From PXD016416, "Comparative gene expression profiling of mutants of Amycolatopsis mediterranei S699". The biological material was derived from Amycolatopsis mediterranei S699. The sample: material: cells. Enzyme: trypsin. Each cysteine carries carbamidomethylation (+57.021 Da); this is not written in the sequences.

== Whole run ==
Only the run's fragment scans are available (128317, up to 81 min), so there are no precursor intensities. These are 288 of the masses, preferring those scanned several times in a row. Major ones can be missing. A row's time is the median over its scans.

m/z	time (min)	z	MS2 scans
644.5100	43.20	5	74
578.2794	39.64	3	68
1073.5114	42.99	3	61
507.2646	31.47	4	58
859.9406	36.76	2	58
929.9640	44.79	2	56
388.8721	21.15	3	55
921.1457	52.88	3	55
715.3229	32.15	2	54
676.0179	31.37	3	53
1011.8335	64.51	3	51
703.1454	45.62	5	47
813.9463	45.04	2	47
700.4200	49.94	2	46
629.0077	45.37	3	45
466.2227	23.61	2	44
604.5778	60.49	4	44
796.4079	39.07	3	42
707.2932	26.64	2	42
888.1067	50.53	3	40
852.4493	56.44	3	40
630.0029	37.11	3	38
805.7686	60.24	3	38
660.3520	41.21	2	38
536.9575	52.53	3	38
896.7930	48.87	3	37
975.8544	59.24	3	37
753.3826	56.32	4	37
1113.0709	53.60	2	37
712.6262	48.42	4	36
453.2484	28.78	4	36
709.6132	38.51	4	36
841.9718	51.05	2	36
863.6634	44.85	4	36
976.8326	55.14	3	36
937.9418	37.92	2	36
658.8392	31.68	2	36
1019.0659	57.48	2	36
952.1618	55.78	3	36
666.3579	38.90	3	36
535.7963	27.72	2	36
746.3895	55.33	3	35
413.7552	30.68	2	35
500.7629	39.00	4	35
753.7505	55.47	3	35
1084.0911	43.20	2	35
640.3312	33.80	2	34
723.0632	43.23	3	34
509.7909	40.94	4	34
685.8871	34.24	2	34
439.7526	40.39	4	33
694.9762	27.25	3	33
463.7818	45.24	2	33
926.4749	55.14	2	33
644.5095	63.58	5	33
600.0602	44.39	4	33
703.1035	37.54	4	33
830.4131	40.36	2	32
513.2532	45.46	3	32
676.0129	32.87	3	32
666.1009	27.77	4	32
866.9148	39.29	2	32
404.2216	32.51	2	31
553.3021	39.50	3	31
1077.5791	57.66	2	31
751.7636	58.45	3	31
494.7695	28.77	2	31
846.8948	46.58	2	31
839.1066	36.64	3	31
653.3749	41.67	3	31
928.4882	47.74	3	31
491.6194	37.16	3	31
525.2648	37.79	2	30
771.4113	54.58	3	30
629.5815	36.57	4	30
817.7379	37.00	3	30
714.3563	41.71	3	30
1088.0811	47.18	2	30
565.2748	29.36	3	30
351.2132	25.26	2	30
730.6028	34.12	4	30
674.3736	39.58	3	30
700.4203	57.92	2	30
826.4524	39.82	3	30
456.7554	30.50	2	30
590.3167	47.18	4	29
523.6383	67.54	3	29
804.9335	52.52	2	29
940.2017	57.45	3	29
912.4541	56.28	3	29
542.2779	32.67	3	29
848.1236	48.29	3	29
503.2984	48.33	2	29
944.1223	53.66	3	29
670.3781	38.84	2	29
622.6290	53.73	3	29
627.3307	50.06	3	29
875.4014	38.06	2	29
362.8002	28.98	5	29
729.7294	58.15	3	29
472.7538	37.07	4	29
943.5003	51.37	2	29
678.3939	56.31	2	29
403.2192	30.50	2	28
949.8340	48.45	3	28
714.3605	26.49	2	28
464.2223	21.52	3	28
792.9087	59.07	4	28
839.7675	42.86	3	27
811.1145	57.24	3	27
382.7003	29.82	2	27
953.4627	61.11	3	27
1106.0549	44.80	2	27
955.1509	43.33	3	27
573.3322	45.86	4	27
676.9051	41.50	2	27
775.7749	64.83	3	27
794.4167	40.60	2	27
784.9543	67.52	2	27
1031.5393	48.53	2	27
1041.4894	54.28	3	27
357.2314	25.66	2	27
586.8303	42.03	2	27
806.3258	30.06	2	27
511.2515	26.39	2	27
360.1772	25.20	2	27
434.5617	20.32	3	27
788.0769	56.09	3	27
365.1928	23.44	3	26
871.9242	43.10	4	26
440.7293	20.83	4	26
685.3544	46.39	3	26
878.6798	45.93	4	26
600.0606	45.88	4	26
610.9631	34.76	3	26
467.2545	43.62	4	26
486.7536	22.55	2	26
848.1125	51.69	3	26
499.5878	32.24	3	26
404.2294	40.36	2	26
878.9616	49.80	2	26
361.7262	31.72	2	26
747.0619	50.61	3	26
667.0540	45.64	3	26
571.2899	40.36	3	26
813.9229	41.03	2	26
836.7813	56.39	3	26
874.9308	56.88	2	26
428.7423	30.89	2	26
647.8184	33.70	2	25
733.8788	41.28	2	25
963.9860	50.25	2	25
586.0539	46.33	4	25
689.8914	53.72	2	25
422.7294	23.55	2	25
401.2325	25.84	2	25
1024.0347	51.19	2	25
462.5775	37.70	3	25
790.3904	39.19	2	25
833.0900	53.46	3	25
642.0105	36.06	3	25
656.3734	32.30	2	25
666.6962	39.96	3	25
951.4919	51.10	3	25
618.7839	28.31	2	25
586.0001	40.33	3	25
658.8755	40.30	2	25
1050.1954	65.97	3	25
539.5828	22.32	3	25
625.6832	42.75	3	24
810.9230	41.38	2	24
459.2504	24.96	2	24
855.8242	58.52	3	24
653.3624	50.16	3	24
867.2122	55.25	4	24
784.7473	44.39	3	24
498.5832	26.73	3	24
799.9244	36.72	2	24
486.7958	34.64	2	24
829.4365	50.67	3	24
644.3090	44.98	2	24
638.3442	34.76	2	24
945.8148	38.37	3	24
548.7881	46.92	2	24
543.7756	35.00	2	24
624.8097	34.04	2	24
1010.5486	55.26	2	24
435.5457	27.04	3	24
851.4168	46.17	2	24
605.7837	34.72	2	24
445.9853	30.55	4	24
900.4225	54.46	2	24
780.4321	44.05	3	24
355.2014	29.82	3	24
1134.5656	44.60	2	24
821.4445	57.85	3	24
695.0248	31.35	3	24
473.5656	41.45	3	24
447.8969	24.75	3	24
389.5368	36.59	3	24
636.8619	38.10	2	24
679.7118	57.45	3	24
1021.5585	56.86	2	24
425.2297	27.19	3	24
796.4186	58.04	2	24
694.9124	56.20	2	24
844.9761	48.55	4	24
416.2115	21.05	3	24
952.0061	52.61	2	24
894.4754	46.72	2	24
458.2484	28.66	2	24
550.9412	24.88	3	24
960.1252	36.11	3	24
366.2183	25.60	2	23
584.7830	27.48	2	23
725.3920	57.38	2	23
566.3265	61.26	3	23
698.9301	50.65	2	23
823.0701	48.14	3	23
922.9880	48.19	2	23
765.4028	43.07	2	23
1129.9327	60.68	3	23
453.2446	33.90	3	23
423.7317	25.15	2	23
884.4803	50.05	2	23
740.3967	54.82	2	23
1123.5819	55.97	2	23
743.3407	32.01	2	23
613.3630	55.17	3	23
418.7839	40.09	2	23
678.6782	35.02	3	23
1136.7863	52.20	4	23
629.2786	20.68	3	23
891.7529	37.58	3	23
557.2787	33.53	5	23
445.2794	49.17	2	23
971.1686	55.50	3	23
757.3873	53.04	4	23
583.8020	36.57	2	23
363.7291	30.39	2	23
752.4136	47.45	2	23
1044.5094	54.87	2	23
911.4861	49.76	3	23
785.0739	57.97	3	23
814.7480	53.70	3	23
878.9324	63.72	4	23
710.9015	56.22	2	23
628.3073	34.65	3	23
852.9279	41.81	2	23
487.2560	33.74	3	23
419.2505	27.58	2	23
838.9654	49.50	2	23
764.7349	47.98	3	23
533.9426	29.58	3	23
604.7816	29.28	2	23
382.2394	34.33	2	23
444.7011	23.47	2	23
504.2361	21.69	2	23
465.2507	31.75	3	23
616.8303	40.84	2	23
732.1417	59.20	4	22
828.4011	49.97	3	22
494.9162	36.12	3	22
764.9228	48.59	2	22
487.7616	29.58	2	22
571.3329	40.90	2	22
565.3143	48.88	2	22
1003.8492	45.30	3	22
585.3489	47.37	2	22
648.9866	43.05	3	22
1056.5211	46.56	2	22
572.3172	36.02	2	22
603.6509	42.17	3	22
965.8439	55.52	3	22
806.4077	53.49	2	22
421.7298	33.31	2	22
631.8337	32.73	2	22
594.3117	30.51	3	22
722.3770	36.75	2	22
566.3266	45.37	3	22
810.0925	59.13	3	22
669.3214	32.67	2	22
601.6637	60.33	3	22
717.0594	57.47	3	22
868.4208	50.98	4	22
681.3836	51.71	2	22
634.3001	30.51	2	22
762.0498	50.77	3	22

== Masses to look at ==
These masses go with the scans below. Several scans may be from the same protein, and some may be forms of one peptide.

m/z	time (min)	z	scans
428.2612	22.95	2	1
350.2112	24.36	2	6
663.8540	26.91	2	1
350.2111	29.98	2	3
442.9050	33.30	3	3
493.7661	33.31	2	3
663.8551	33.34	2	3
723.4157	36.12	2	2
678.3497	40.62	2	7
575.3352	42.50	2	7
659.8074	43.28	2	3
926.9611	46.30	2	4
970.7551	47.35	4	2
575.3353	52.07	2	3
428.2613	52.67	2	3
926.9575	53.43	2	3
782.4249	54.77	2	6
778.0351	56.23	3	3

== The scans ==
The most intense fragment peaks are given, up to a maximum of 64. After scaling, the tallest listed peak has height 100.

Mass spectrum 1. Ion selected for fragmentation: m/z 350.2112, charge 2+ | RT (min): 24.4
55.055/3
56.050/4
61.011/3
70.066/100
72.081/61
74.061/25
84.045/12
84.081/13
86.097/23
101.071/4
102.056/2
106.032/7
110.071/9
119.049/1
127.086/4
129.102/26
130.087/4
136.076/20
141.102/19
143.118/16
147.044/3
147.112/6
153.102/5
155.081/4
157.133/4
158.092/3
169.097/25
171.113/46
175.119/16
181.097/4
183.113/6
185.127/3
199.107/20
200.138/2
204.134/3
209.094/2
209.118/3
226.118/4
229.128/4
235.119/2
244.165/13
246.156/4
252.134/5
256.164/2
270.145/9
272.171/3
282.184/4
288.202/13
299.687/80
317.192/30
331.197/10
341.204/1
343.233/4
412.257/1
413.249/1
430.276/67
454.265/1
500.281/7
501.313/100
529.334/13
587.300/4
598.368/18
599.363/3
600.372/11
Match: TPALAAR
Conf.: 99%
Could also be: none close
Source protein: Monooxygenase (RAM_11020, A0A9R0U7I3)
Interpreted peaks:
* 70.066 = imm. P
* 74.061 = a1
* 86.097 = imm. L/I
* 141.102 = internal PA-CO
* 157.133 = internal AL-CO
* 158.092 = y1-NH3
* 169.097 = internal PA
* 171.113 = a2
* 175.119 = y1
* 181.097 = b2-H2O
* 185.127 = internal AL
* 199.107 = b2
* 229.128 = y2-NH3
* 246.156 = y2
* 252.134 = b3-H2O
* 256.164 = internal ALA
* 270.145 = b3
* 299.687 = y6 2+
* 317.192 = y3
* 341.204 = prec-H2O 2+
* 413.249 = y4-NH3
* 430.276 = y4
* 454.265 = b5
* 501.313 = y5
* 598.368 = y6

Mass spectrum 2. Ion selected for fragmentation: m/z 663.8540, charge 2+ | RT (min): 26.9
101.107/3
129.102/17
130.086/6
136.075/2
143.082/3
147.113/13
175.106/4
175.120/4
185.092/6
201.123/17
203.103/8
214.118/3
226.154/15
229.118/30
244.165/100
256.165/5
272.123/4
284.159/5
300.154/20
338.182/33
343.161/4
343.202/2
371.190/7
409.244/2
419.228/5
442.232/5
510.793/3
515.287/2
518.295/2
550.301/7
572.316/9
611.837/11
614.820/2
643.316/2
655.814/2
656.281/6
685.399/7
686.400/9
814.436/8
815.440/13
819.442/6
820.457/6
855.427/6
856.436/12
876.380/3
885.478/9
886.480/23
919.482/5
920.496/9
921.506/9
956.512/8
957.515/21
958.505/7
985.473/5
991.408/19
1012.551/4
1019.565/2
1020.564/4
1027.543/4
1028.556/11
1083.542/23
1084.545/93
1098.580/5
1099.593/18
Match: VEAAAAEIGRDPK
Conf.: 99%
Could also be: none close
Source protein: Monooxygenase (RAM_11020, A0A9R0U7I3)
Interpreted peaks:
* 101.107 = imm. K
* 129.102 = y1-H2O
* 130.086 = y1-NH3
* 147.113 = y1
* 201.123 = a2
* 214.118 = internal AAA
* 226.154 = y2-H2O
* 229.118 = b2
* 244.165 = y2
* 272.123 = internal EAA
* 300.154 = b3
* 343.161 = internal EAAA
* 343.202 = y6 2+
* 371.190 = b4
* 442.232 = b5
* 515.287 = y4
* 572.316 = y5
* 685.399 = y6
* 814.436 = y7
* 885.478 = y8
* 956.512 = y9
* 1027.543 = y10
* 1083.542 = b11
* 1098.580 = y11

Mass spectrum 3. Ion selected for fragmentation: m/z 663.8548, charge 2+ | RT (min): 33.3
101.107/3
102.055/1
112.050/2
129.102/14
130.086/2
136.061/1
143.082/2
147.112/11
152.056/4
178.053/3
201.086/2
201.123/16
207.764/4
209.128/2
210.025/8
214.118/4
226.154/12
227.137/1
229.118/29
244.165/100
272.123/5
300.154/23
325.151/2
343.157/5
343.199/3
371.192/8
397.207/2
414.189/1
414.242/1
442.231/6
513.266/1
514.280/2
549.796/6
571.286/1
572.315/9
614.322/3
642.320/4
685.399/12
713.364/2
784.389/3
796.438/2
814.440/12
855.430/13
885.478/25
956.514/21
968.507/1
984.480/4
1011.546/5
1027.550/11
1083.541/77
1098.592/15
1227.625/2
The same precursor as scan 2, but 6 min later. The peaks in common include scan 2's y5, y6, y6 2+, y7, y8, y9, y10 and y11.
Match: VEAAAAEIGRDPK
Conf.: 99%
Could also be: none close
Source protein: Monooxygenase (RAM_11020, A0A9R0U7I3)
Interpreted peaks:
* 101.107 = imm. K
* 102.055 = imm. E
* 129.102 = y1-H2O
* 130.086 = y1-NH3
* 143.082 = internal AA
* 147.112 = y1
* 201.086 = internal EA
* 201.123 = a2
* 214.118 = internal AAA
* 226.154 = y2-H2O
* 227.137 = y2-NH3
* 229.118 = b2
* 244.165 = y2
* 272.123 = internal EAA
* 300.154 = b3
* 343.199 = y6 2+
* 371.192 = b4
* 442.231 = b5
* 513.266 = b6
* 514.280 = y10 2+
* 549.796 = y11 2+
* 572.315 = y5
* 614.322 = y12 2+
* 685.399 = y6
* 814.440 = y7
* 885.478 = y8
* 956.514 = y9
* 968.507 = b10
* 1027.550 = y10
* 1083.541 = b11
* 1098.592 = y11
* 1227.625 = y12

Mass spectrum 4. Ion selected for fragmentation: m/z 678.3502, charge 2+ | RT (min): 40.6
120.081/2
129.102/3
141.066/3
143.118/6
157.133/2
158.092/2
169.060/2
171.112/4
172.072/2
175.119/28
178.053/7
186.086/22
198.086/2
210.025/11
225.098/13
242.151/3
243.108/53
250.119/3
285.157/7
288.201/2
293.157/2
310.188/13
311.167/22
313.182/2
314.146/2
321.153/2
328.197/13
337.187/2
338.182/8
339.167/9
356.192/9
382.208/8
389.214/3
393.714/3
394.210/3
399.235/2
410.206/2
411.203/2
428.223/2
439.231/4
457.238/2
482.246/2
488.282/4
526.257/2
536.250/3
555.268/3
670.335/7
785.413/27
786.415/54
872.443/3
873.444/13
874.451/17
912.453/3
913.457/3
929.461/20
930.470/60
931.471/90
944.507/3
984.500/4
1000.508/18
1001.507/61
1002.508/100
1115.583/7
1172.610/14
Match: ANGLAGSPAEVVDR
Conf.: 99%
Could also be: none close
Source protein: Monooxygenase (RAM_11020, A0A9R0U7I3)
Interpreted peaks:
* 158.092 = a2
* 169.060 = b2-NH3
* 175.119 = y1
* 186.086 = b2
* 225.098 = b3-H2O
* 242.151 = internal GLA
* 243.108 = b3
* 285.157 = internal NGL
* 328.197 = a4
* 338.182 = b4-H2O
* 339.167 = b4-NH3
* 356.192 = b4
* 389.214 = y3
* 410.206 = b5-NH3
* 488.282 = y4
* 785.413 = y7
* 872.443 = y8
* 929.461 = y9
* 1000.508 = y10

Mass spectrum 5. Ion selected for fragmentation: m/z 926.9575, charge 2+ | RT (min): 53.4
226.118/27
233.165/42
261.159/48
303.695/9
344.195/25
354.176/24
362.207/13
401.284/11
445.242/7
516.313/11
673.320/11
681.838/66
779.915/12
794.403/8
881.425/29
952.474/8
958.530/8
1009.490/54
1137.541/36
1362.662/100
Match: IFTEPQQGASYDDLLR
Conf.: 99%
Could also be: none close
Source protein: Monooxygenase (RAM_11020, A0A9R0U7I3)
Interpreted peaks:
* 226.118 = internal PQ
* 233.165 = a2
* 261.159 = b2
* 344.195 = b3-H2O
* 354.176 = internal PQQ
* 362.207 = b3
* 401.284 = y3
* 516.313 = y4
* 673.320 = y12-NH3 2+
* 681.838 = y12 2+
* 794.403 = y6
* 881.425 = y7
* 952.474 = y8
* 1009.490 = y9
* 1137.541 = y10
* 1362.662 = y12

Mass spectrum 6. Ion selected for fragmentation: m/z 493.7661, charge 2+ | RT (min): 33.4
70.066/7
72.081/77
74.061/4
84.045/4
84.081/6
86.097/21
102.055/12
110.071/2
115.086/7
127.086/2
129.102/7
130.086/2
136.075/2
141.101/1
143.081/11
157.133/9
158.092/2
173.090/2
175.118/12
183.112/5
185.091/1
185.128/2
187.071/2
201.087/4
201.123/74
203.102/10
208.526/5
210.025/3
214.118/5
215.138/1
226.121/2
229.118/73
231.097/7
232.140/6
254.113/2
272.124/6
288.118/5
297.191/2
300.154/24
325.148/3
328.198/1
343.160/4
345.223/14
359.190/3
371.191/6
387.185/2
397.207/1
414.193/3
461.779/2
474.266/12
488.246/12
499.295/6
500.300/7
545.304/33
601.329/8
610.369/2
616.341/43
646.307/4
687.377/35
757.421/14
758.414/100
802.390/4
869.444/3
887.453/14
Compared with scan 2, this peptide measures about 340.18 Da lighter. Shared peaks include scan 2's b2, b3 and b4. Shifted by that mass: scan 2's y5 to 232.140 (y2 here), y6 to 345.223 (y3 here), y7 to 474.266 (y4 here), y8 to 545.304 (y5 here), y9 to 616.341 (y6 here).
Match: VEAAAAEIGR
Conf.: 99%
Could also be: none close
Source protein: Monooxygenase (RAM_11020, A0A9R0U7I3)
Interpreted peaks:
* 72.081 = imm. V
* 84.045 = imm. E-H2O
* 86.097 = imm. L/I
* 102.055 = imm. E
* 115.086 = internal AA-CO
* 143.081 = internal AA
* 158.092 = y1-NH3
* 173.090 = internal EA-CO
* 175.118 = y1
* 201.087 = internal EA
* 201.123 = a2
* 214.118 = internal AAA
* 229.118 = b2
* 232.140 = y2
* 254.113 = internal EAA-H2O
* 272.124 = internal EAA
* 300.154 = b3
* 328.198 = y3-NH3
* 343.160 = internal EAAA
* 345.223 = y3
* 371.191 = b4
* 474.266 = y4
* 545.304 = y5
* 616.341 = y6
* 687.377 = y7
* 758.414 = y8
* 869.444 = y9-H2O
* 887.453 = y9

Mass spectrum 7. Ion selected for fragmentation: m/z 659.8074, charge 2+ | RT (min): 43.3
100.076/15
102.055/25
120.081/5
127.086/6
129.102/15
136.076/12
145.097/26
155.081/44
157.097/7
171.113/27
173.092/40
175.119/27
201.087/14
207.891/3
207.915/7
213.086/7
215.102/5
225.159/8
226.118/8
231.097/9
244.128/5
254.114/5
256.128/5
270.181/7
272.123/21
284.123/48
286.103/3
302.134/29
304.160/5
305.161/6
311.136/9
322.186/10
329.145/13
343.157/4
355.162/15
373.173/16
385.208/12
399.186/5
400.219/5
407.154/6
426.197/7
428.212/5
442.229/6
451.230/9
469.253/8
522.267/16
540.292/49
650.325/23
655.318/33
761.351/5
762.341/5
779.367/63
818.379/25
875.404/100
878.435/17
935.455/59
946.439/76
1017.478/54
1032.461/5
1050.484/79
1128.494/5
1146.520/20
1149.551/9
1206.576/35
Match: ATEAAGYDAFFR
Conf.: 99%
Could also be: none close
Source protein: Monooxygenase (RAM_11020, A0A9R0U7I3)
Interpreted peaks:
* 102.055 = imm. E
* 120.081 = imm. F
* 136.076 = imm. Y
* 145.097 = a2
* 155.081 = b2-H2O
* 173.092 = b2
* 175.119 = y1
* 201.087 = internal EA
* 213.086 = internal TE-H2O
* 231.097 = internal TE
* 254.114 = internal EAA-H2O
* 272.123 = internal EAA
* 284.123 = b3-H2O
* 302.134 = b3
* 305.161 = y2-NH3
* 322.186 = y2
* 329.145 = internal EAAG
* 355.162 = b4-H2O
* 373.173 = b4
* 407.154 = internal AGYD
* 426.197 = b5-H2O
* 469.253 = y3
* 540.292 = y4
* 655.318 = y5
* 818.379 = y6
* 875.404 = y7
* 946.439 = y8
* 1017.478 = y9
* 1146.520 = y10
Further peaks fit a co-eluting peptide: IGVDGVEQAFER [z=2] - b2 171.113, b3 270.181, y2 304.160, b4 385.208, b5 442.229, y3 451.230, y4 522.267, y5 650.325, y6 779.367, y7 878.435, y8 935.455, y9 1050.484, y10 1149.551, y11 1206.576

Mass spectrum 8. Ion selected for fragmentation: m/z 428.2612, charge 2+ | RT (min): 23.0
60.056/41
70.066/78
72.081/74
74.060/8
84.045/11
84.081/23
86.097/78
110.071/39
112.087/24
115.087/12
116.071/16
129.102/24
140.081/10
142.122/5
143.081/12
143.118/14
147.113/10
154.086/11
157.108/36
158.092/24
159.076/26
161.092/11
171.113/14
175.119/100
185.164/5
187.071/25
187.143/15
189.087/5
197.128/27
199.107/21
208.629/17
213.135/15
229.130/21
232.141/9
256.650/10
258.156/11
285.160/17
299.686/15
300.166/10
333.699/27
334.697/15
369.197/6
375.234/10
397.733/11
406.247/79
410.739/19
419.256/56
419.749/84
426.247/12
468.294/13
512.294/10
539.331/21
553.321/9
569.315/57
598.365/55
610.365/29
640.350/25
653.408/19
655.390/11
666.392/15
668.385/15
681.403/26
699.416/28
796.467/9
Relative to scan 1, this peptide measures about 156.10 Da heavier. The peaks in common include scan 1's y1, y6 and y6 2+. Shifted by that mass: that scan's b3 to 426.247 (b4 here), b5 to 610.365 (b6 here).
Match: RTPALAAR
Conf.: 99%
Could also be: none close
Source protein: Monooxygenase (RAM_11020, A0A9R0U7I3)
Interpreted peaks:
* 70.066 = imm. P
* 74.060 = imm. T
* 86.097 = imm. L/I
* 112.087 = imm. R-NH3
* 115.087 = internal AA-CO
* 143.081 = internal AA
* 157.108 = y1-H2O
* 158.092 = y1-NH3
* 171.113 = internal TP-CO
* 175.119 = y1
* 199.107 = internal TP
* 229.130 = y2-NH3
* 258.156 = b2
* 299.686 = y6 2+
* 300.166 = y3-NH3
* 419.256 = prec-H2O 2+
* 419.749 = prec-NH3 2+
* 426.247 = b4
* 539.331 = b5
* 598.365 = y6
* 610.365 = b6
* 653.408 = a7
* 681.403 = b7
* 699.416 = y7

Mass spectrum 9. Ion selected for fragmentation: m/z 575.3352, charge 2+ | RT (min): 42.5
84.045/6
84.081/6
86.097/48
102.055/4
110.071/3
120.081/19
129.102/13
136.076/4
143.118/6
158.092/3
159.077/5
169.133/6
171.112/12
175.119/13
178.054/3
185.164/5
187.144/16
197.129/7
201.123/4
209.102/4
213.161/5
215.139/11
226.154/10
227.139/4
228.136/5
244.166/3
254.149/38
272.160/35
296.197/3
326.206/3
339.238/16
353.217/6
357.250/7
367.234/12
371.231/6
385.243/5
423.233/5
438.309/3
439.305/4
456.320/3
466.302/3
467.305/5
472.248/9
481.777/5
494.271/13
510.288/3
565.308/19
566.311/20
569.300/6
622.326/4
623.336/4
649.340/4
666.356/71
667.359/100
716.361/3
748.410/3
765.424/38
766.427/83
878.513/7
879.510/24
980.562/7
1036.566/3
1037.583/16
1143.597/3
Match: LGTLVTAATFR
Conf.: 99%
Could also be: none close
Source protein: Monooxygenase (RAM_11020, A0A9R0U7I3)
Interpreted peaks:
* 86.097 = imm. L/I
* 120.081 = imm. F
* 143.118 = a2
* 158.092 = y1-NH3
* 159.077 = internal GT
* 171.112 = b2
* 175.119 = y1
* 185.164 = internal LV-CO
* 187.144 = internal TL-CO
* 197.129 = internal TL-H2O
* 201.123 = internal VT
* 213.161 = internal LV
* 215.139 = internal TL
* 244.166 = a3
* 254.149 = b3-H2O
* 272.160 = b3
* 357.250 = a4
* 367.234 = b4-H2O
* 371.231 = internal GTLV
* 385.243 = b4
* 423.233 = y3
* 466.302 = b5-H2O
* 494.271 = y4
* 565.308 = y5
* 666.356 = y6
* 765.424 = y7
* 878.513 = y8

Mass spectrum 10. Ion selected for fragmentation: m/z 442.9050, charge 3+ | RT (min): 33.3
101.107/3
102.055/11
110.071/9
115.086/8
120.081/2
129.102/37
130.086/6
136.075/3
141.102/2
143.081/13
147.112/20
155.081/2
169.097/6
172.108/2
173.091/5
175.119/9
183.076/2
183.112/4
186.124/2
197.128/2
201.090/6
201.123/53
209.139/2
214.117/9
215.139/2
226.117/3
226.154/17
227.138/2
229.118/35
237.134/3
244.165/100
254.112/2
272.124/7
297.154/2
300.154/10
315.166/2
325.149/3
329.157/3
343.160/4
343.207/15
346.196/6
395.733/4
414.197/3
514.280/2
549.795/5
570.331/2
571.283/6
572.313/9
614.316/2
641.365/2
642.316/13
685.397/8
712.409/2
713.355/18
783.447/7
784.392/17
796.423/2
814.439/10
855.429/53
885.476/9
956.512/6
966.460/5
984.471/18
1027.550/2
The same neutral mass as scan 2, at another charge, but 6 min later. Recurring here: that scan's y1, y2, y5, y6, y7, y8, y9 and y10.
Match: VEAAAAEIGRDPK
Conf.: 99%
Could also be: none close
Source protein: Monooxygenase (RAM_11020, A0A9R0U7I3)
Interpreted peaks:
* 101.107 = imm. K
* 102.055 = imm. E
* 115.086 = internal AA-CO
* 129.102 = y1-H2O
* 130.086 = y1-NH3
* 143.081 = internal AA
* 147.112 = y1
* 201.123 = a2
* 214.117 = internal AAA
* 226.154 = y2-H2O
* 227.138 = y2-NH3
* 229.118 = b2
* 244.165 = y2
* 254.112 = internal EAA-H2O
* 272.124 = internal EAA
* 300.154 = b3
* 329.157 = internal GRD
* 343.160 = internal EAAA
* 514.280 = y10 2+
* 549.795 = y11 2+
* 572.313 = y5
* 614.316 = y12 2+
* 685.397 = y6
* 796.423 = y7-H2O
* 814.439 = y7
* 885.476 = y8
* 956.512 = y9
* 1027.550 = y10

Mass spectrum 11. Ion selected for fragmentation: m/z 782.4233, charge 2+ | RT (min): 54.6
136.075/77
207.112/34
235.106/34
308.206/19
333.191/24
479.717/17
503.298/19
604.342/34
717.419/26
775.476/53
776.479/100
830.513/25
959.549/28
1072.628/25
Match: YAEQLEIITGLWK
Conf.: 99%
Could also be: none close
Source protein: Monooxygenase (RAM_11020, A0A9R0U7I3)
Interpreted peaks:
* 136.075 = imm. Y
* 207.112 = a2
* 235.106 = b2
* 333.191 = y2
* 503.298 = y4
* 604.342 = y5
* 717.419 = y6
* 830.513 = y7
* 959.549 = y8
* 1072.628 = y9

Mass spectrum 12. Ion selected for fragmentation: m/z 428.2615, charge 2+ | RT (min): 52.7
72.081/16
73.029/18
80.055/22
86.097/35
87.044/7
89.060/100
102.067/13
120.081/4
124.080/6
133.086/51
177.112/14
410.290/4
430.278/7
Match: RTPALAAR
Conf.: 60%
Could also be: none close
Source protein: Monooxygenase (RAM_11020, A0A9R0U7I3), if the peptide is right
Interpreted peaks:
* 86.097 = imm. L/I
* 430.278 = y4

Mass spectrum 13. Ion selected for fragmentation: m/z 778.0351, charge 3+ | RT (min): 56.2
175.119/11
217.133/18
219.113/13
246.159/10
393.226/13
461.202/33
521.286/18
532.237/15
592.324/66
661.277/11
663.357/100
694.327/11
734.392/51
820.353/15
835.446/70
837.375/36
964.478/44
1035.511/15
Match: FADEFNLPFTDAETAAAQFAR
Conf.: 99%
Could also be: none close
Source protein: Monooxygenase (RAM_11020, A0A9R0U7I3)
Interpreted peaks:
* 175.119 = y1
* 219.113 = b2
* 246.159 = y2
* 393.226 = y3
* 461.202 = internal PFTD
* 521.286 = y4
* 532.237 = internal PFTDA
* 592.324 = y5
* 663.357 = y6
* 734.392 = y7
* 820.353 = b7-NH3
* 835.446 = y8
* 837.375 = b7
* 964.478 = y9
* 1035.511 = y10

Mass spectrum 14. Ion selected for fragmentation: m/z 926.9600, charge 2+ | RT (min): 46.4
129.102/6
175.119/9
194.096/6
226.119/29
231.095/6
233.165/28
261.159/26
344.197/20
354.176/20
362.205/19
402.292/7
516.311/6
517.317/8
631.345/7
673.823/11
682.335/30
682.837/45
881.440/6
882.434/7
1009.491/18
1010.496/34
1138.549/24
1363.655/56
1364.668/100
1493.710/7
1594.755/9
The same precursor as scan 5, but 7 min earlier. Shared peaks include scan 5's b2, b3, y4, y7 and y9.
Match: IFTEPQQGASYDDLLR
Conf.: 90%
Could also be: none close
Source protein: Monooxygenase (RAM_11020, A0A9R0U7I3)
Interpreted peaks:
* 175.119 = y1
* 233.165 = a2
* 261.159 = b2
* 344.197 = b3-H2O
* 354.176 = internal PQQ
* 362.205 = b3
* 516.311 = y4
* 631.345 = y5
* 881.440 = y7
* 1009.491 = y9

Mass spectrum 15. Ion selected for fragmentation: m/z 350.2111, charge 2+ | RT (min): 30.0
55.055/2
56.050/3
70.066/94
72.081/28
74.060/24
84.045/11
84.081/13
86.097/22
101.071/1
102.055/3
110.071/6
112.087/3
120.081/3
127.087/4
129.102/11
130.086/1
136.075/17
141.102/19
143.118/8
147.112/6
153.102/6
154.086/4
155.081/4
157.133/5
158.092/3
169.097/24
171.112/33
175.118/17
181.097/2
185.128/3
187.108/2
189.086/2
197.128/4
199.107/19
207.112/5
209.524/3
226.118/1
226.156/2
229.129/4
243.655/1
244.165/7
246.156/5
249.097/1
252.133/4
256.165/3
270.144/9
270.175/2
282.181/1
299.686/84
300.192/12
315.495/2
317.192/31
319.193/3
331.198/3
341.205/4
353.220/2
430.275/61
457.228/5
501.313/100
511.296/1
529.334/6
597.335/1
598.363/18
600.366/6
The same precursor as scan 1, but 6 min later. Shared peaks include scan 1's b3, y1, y2, y3, y4, y5, y6 and y6 2+.
Match: TPALAAR
Conf.: 99%
Could also be: none close
Source protein: Monooxygenase (RAM_11020, A0A9R0U7I3)
Interpreted peaks:
* 70.066 = imm. P
* 74.060 = a1
* 86.097 = imm. L/I
* 112.087 = imm. R-NH3
* 141.102 = internal PA-CO
* 157.133 = internal AL-CO
* 158.092 = y1-NH3
* 169.097 = internal PA
* 171.112 = a2
* 175.118 = y1
* 181.097 = b2-H2O
* 185.128 = internal AL
* 199.107 = b2
* 229.129 = y2-NH3
* 246.156 = y2
* 252.133 = b3-H2O
* 256.165 = internal ALA
* 270.144 = b3
* 282.181 = internal PAL
* 299.686 = y6 2+
* 317.192 = y3
* 341.205 = prec-H2O 2+
* 353.220 = internal PALA
* 430.275 = y4
* 501.313 = y5
* 598.363 = y6

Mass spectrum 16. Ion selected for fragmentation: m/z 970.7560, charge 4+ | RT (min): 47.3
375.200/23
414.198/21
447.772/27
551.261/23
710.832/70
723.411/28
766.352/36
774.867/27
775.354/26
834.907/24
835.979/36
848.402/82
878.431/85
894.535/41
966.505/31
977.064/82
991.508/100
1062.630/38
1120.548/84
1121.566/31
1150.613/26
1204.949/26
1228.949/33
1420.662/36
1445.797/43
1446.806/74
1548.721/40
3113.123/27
Match: TPAGSTYSFAGEHYTLSASPALPKPAQSPAPPVIIGGGGK
Conf.: 60%
Could also be: none close
Source protein: Monooxygenase (RAM_11020, A0A9R0U7I3), if the peptide is right
Interpreted peaks:
* 375.200 = y5
* 414.198 = b5
* 447.772 = y10 2+
* 723.411 = y16 2+
* 835.979 = y18 2+
* 894.535 = y10
* 966.505 = y30 3+
* 1062.630 = y12
* 1445.797 = y16
* 1446.806 = y16 isotope

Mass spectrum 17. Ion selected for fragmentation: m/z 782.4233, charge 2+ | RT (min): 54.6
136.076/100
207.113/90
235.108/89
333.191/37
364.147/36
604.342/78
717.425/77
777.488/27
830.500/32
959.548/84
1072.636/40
The same precursor as scan 11 and at about the same time. Recurring here: that scan's b2, y2, y5, y6, y7, y8 and y9.
Match: YAEQLEIITGLWK
Conf.: 99%
Could also be: none close
Source protein: Monooxygenase (RAM_11020, A0A9R0U7I3)
Interpreted peaks:
* 136.076 = imm. Y
* 207.113 = a2
* 235.108 = b2
* 333.191 = y2
* 364.147 = b3
* 604.342 = y5
* 717.425 = y6
* 830.500 = y7
* 959.548 = y8
* 1072.636 = y9

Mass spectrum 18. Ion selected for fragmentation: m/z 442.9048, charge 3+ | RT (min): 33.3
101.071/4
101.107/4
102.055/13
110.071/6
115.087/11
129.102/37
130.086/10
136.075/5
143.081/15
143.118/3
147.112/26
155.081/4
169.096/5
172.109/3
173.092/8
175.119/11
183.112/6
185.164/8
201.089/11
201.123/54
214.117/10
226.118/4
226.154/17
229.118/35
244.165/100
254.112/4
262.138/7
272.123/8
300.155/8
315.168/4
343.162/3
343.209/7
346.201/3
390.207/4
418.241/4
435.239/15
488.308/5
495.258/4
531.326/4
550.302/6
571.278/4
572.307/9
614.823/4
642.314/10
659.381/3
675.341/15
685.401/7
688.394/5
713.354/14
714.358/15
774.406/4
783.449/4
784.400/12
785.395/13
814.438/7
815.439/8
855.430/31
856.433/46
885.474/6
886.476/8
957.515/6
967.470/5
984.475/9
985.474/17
The same precursor as scan 10 and at about the same time. Shared peaks include that scan's b2, b3, y1, y2, y5, y6, y7 and y8.
Match: VEAAAAEIGRDPK
Conf.: 99%
Could also be: none close
Source protein: Monooxygenase (RAM_11020, A0A9R0U7I3)
Interpreted peaks:
* 101.107 = imm. K
* 102.055 = imm. E
* 129.102 = y1-H2O
* 130.086 = y1-NH3
* 147.112 = y1
* 201.123 = a2
* 214.117 = internal AAA
* 226.154 = y2-H2O
* 229.118 = b2
* 244.165 = y2
* 254.112 = internal EAA-H2O
* 272.123 = internal EAA
* 300.155 = b3
* 343.162 = internal EAAA
* 495.258 = b6-H2O
* 572.307 = y5
* 642.314 = b7
* 685.401 = y6
* 814.438 = y7
* 885.474 = y8

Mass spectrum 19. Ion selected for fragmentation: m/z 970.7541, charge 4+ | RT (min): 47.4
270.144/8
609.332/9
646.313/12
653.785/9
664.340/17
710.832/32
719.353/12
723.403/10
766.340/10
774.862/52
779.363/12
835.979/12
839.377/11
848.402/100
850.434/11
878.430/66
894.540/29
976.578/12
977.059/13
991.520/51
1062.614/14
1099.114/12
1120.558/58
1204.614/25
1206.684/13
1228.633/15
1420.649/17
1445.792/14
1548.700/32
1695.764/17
Match: TPAGSTYSFAGEHYTLSASPALPKPAQSPAPPVIIGGGGK
Conf.: 60%
Could also be: none close
Source protein: Monooxygenase (RAM_11020, A0A9R0U7I3), if the peptide is right
Interpreted peaks:
* 270.144 = b3
* 653.785 = b13 2+
* 723.403 = y16 2+
* 835.979 = y18 2+
* 894.540 = y10
* 976.578 = y21 2+
* 1062.614 = y12
* 1099.114 = y24 2+
* 1445.792 = y16

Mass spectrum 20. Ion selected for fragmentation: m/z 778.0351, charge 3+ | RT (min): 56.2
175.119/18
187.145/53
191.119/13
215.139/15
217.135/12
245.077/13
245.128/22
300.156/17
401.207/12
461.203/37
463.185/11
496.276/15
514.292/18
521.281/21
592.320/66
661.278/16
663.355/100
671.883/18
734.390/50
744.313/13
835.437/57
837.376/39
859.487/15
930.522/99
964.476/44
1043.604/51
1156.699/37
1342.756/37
Same precursor as scan 13 and at about the same time. Recurring here: scan 13's b7, y1, y4, y5, y6, y7, y8 and y9.
Match: FADEFNLPFTDAETAAAQFAR
Conf.: 90%
Could also be: none close
Source protein: Monooxygenase (RAM_11020, A0A9R0U7I3)
Interpreted peaks:
* 175.119 = y1
* 191.119 = a2
* 217.135 = internal PF-CO
* 245.077 = internal DE
* 245.128 = internal PF
* 461.203 = internal PFTD
* 463.185 = b4
* 521.281 = y4
* 592.320 = y5
* 661.278 = internal PFTDAE
* 663.355 = y6
* 734.390 = y7
* 835.437 = y8
* 837.376 = b7
* 964.476 = y9
Further peaks fit a co-eluting peptide: TIGELIAEALDKVGK [z=2] - b2 215.139, y8 859.487, y9 930.522, y10 1043.604, y13 1342.756

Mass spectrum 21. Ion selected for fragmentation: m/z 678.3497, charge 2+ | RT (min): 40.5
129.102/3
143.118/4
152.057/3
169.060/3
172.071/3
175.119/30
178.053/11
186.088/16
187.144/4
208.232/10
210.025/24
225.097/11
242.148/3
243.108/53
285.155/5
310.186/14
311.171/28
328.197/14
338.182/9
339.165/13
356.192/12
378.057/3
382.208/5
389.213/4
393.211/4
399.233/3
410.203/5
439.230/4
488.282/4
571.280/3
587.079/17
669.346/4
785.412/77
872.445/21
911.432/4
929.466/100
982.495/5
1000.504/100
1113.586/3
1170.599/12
The same precursor as scan 4 and at about the same time. Shared peaks include that scan's b4, y1, y3, y4, y7, y8, y9 and y10.
Match: ANGLAGSPAEVVDR
Conf.: 98%
Could also be: none close
Source protein: Monooxygenase (RAM_11020, A0A9R0U7I3)
Interpreted peaks:
* 169.060 = b2-NH3
* 172.071 = internal NG
* 175.119 = y1
* 186.088 = b2
* 225.097 = b3-H2O
* 242.148 = internal GLA
* 243.108 = b3
* 285.155 = internal NGL
* 328.197 = a4
* 338.182 = b4-H2O
* 339.165 = b4-NH3
* 356.192 = b4
* 389.213 = y3
* 393.211 = y7 2+
* 410.203 = b5-NH3
* 488.282 = y4
* 571.280 = b7
* 669.346 = prec-H2O 2+
* 785.412 = y7
* 872.445 = y8
* 929.466 = y9
* 982.495 = y10-H2O
* 1000.504 = y10
* 1113.586 = y11
* 1170.599 = y12

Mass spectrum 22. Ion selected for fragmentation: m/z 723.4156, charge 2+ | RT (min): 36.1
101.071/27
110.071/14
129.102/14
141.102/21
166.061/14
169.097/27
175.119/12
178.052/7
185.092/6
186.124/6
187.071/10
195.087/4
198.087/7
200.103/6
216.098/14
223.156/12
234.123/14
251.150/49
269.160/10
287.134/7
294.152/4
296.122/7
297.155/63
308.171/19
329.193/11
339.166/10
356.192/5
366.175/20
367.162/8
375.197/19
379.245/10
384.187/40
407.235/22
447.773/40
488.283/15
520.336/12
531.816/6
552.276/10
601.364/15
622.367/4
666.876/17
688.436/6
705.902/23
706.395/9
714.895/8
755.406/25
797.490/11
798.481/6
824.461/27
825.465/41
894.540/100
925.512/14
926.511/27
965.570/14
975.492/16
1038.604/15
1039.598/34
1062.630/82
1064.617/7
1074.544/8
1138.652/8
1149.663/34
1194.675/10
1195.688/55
Match: PAQSPAPPVIIGGGGK
Conf.: 90%
Could also be: none close
Source protein: Monooxygenase (RAM_11020, A0A9R0U7I3)
Interpreted peaks:
* 101.071 = imm. Q
* 129.102 = y1-H2O
* 141.102 = a2
* 169.097 = b2
* 185.092 = internal SP
* 186.124 = y2-H2O
* 198.087 = internal QS-H2O
* 200.103 = internal AQ
* 216.098 = internal QS
* 269.160 = a3
* 287.134 = internal AQS
* 297.155 = b3
* 356.192 = a4
* 366.175 = b4-H2O
* 367.162 = b4-NH3
* 375.197 = y5
* 384.187 = b4
* 447.773 = y10 2+
* 488.283 = y6
* 531.816 = y12 2+
* 552.276 = b6
* 601.364 = y7
* 714.895 = prec-NH3 2+
* 797.490 = y9
* 894.540 = y10
* 965.570 = y11
* 1062.630 = y12
* 1149.663 = y13

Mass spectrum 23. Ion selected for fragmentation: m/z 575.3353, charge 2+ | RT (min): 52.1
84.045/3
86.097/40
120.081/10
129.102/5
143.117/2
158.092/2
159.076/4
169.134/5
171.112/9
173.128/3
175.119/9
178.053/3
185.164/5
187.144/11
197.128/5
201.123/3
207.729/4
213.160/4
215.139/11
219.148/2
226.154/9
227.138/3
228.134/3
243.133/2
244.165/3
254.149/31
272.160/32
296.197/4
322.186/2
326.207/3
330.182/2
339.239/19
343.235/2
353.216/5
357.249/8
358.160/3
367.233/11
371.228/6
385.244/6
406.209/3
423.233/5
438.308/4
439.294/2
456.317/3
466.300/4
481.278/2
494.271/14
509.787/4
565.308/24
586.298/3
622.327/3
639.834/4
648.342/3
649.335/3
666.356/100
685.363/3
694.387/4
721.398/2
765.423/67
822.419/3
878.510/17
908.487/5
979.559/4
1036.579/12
Same precursor as scan 9, but 10 min later. The peaks in common include scan 9's b4, y1, y3, y4, y5, y6, y7 and y8.
Match: LGTLVTAATFR
Conf.: 99%
Could also be: none close
Source protein: Monooxygenase (RAM_11020, A0A9R0U7I3)
Interpreted peaks:
* 86.097 = imm. L/I
* 120.081 = imm. F
* 143.117 = a2
* 158.092 = y1-NH3
* 159.076 = internal GT
* 171.112 = b2
* 173.128 = internal VT-CO
* 175.119 = y1
* 185.164 = internal LV-CO
* 187.144 = internal TL-CO
* 197.128 = internal TL-H2O
* 201.123 = internal VT
* 213.160 = internal LV
* 215.139 = internal TL
* 244.165 = a3
* 254.149 = b3-H2O
* 272.160 = b3
* 322.186 = y2
* 357.249 = a4
* 367.233 = b4-H2O
* 371.228 = internal GTLV
* 385.244 = b4
* 406.209 = y3-NH3
* 423.233 = y3
* 466.300 = b5-H2O
* 481.278 = y9-H2O 2+
* 494.271 = y4
* 509.787 = y10-H2O 2+
* 565.308 = y5
* 648.342 = y6-H2O
* 649.335 = y6-NH3
* 666.356 = y6
* 765.423 = y7
* 878.510 = y8
* 979.559 = y9
* 1036.579 = y10

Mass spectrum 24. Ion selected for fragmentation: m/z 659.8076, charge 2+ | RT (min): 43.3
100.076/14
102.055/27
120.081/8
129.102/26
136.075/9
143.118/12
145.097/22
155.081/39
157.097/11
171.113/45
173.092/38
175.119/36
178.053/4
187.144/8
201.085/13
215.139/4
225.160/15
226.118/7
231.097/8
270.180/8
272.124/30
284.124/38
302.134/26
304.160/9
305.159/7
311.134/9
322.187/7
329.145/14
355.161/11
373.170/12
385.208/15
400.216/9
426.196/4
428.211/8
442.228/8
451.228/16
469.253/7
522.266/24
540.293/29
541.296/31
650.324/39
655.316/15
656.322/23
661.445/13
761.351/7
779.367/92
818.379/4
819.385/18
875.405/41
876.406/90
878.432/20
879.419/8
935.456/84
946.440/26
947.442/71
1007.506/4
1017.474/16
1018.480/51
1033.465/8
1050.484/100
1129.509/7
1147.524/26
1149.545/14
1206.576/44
The same precursor as scan 7 and at about the same time. Shared peaks include that scan's y2, y3, y4, y5, y6, y7, y8 and y9.
Match: ATEAAGYDAFFR
Conf.: 99%
Could also be: none close
Source protein: Monooxygenase (RAM_11020, A0A9R0U7I3)
Interpreted peaks:
* 102.055 = imm. E
* 120.081 = imm. F
* 136.075 = imm. Y
* 145.097 = a2
* 155.081 = b2-H2O
* 173.092 = b2
* 175.119 = y1
* 272.124 = internal EAA
* 284.124 = b3-H2O
* 302.134 = b3
* 305.159 = y2-NH3
* 322.187 = y2
* 329.145 = internal EAAG
* 355.161 = b4-H2O
* 373.170 = b4
* 426.196 = b5-H2O
* 469.253 = y3
* 540.293 = y4
* 655.316 = y5
* 818.379 = y6
* 875.405 = y7
* 946.440 = y8
* 1017.474 = y9
Further peaks fit a co-eluting peptide: IGVDGVEQAFER [z=2] - b2 171.113, b3 270.180, y2 304.160, b4 385.208, b5 442.228, y3 451.228, y4 522.266, b6 541.296, y5 650.324, y6 779.367, y7 878.432, y8 935.456, y9 1050.484, y10 1149.545, y11 1206.576

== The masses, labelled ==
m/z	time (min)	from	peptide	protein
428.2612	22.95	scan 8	RTPALAAR	Monooxygenase (A0A9R0U7I3)
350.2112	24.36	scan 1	TPALAAR	Monooxygenase (A0A9R0U7I3)
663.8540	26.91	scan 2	VEAAAAEIGRDPK	Monooxygenase (A0A9R0U7I3)
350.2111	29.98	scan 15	TPALAAR	Monooxygenase (A0A9R0U7I3)
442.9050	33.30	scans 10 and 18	VEAAAAEIGRDPK	Monooxygenase (A0A9R0U7I3)
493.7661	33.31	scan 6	VEAAAAEIGR	Monooxygenase (A0A9R0U7I3)
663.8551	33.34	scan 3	VEAAAAEIGRDPK	Monooxygenase (A0A9R0U7I3)
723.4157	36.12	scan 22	PAQSPAPPVIIGGGGK	Monooxygenase (A0A9R0U7I3)
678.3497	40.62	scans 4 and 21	ANGLAGSPAEVVDR	Monooxygenase (A0A9R0U7I3)
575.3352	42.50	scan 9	LGTLVTAATFR	Monooxygenase (A0A9R0U7I3)
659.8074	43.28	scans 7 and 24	ATEAAGYDAFFR	Monooxygenase (A0A9R0U7I3)
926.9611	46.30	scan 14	IFTEPQQGASYDDLLR	Monooxygenase (A0A9R0U7I3)
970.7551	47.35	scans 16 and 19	TPAGSTYSFAGEHYTLSASPALPKPAQSPAPPVIIGGGGK (uncertain)	Monooxygenase (A0A9R0U7I3), if the peptide is right
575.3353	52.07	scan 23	LGTLVTAATFR	Monooxygenase (A0A9R0U7I3)
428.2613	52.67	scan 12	RTPALAAR (uncertain)	Monooxygenase (A0A9R0U7I3), if the peptide is right
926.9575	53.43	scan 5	IFTEPQQGASYDDLLR	Monooxygenase (A0A9R0U7I3)
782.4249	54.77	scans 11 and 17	YAEQLEIITGLWK	Monooxygenase (A0A9R0U7I3)
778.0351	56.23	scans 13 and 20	FADEFNLPFTDAETAAAQFAR	Monooxygenase (A0A9R0U7I3)

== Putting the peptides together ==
- Scans 1, 2, 3, 4, 5, 6, 7, 8, 9, 10, 11, 13, 14, 15, 17, 18, 20, 21, 22, 23 and 24: 11 peptides of Monooxygenase (RAM_11020, A0A9R0U7I3). These scans cover residues 5-20, 24-35, 70-80, 130-142, 167-182, 184-225 and 260-273 of its 311 residues. Scans 12, 16 and 19 may belong here too.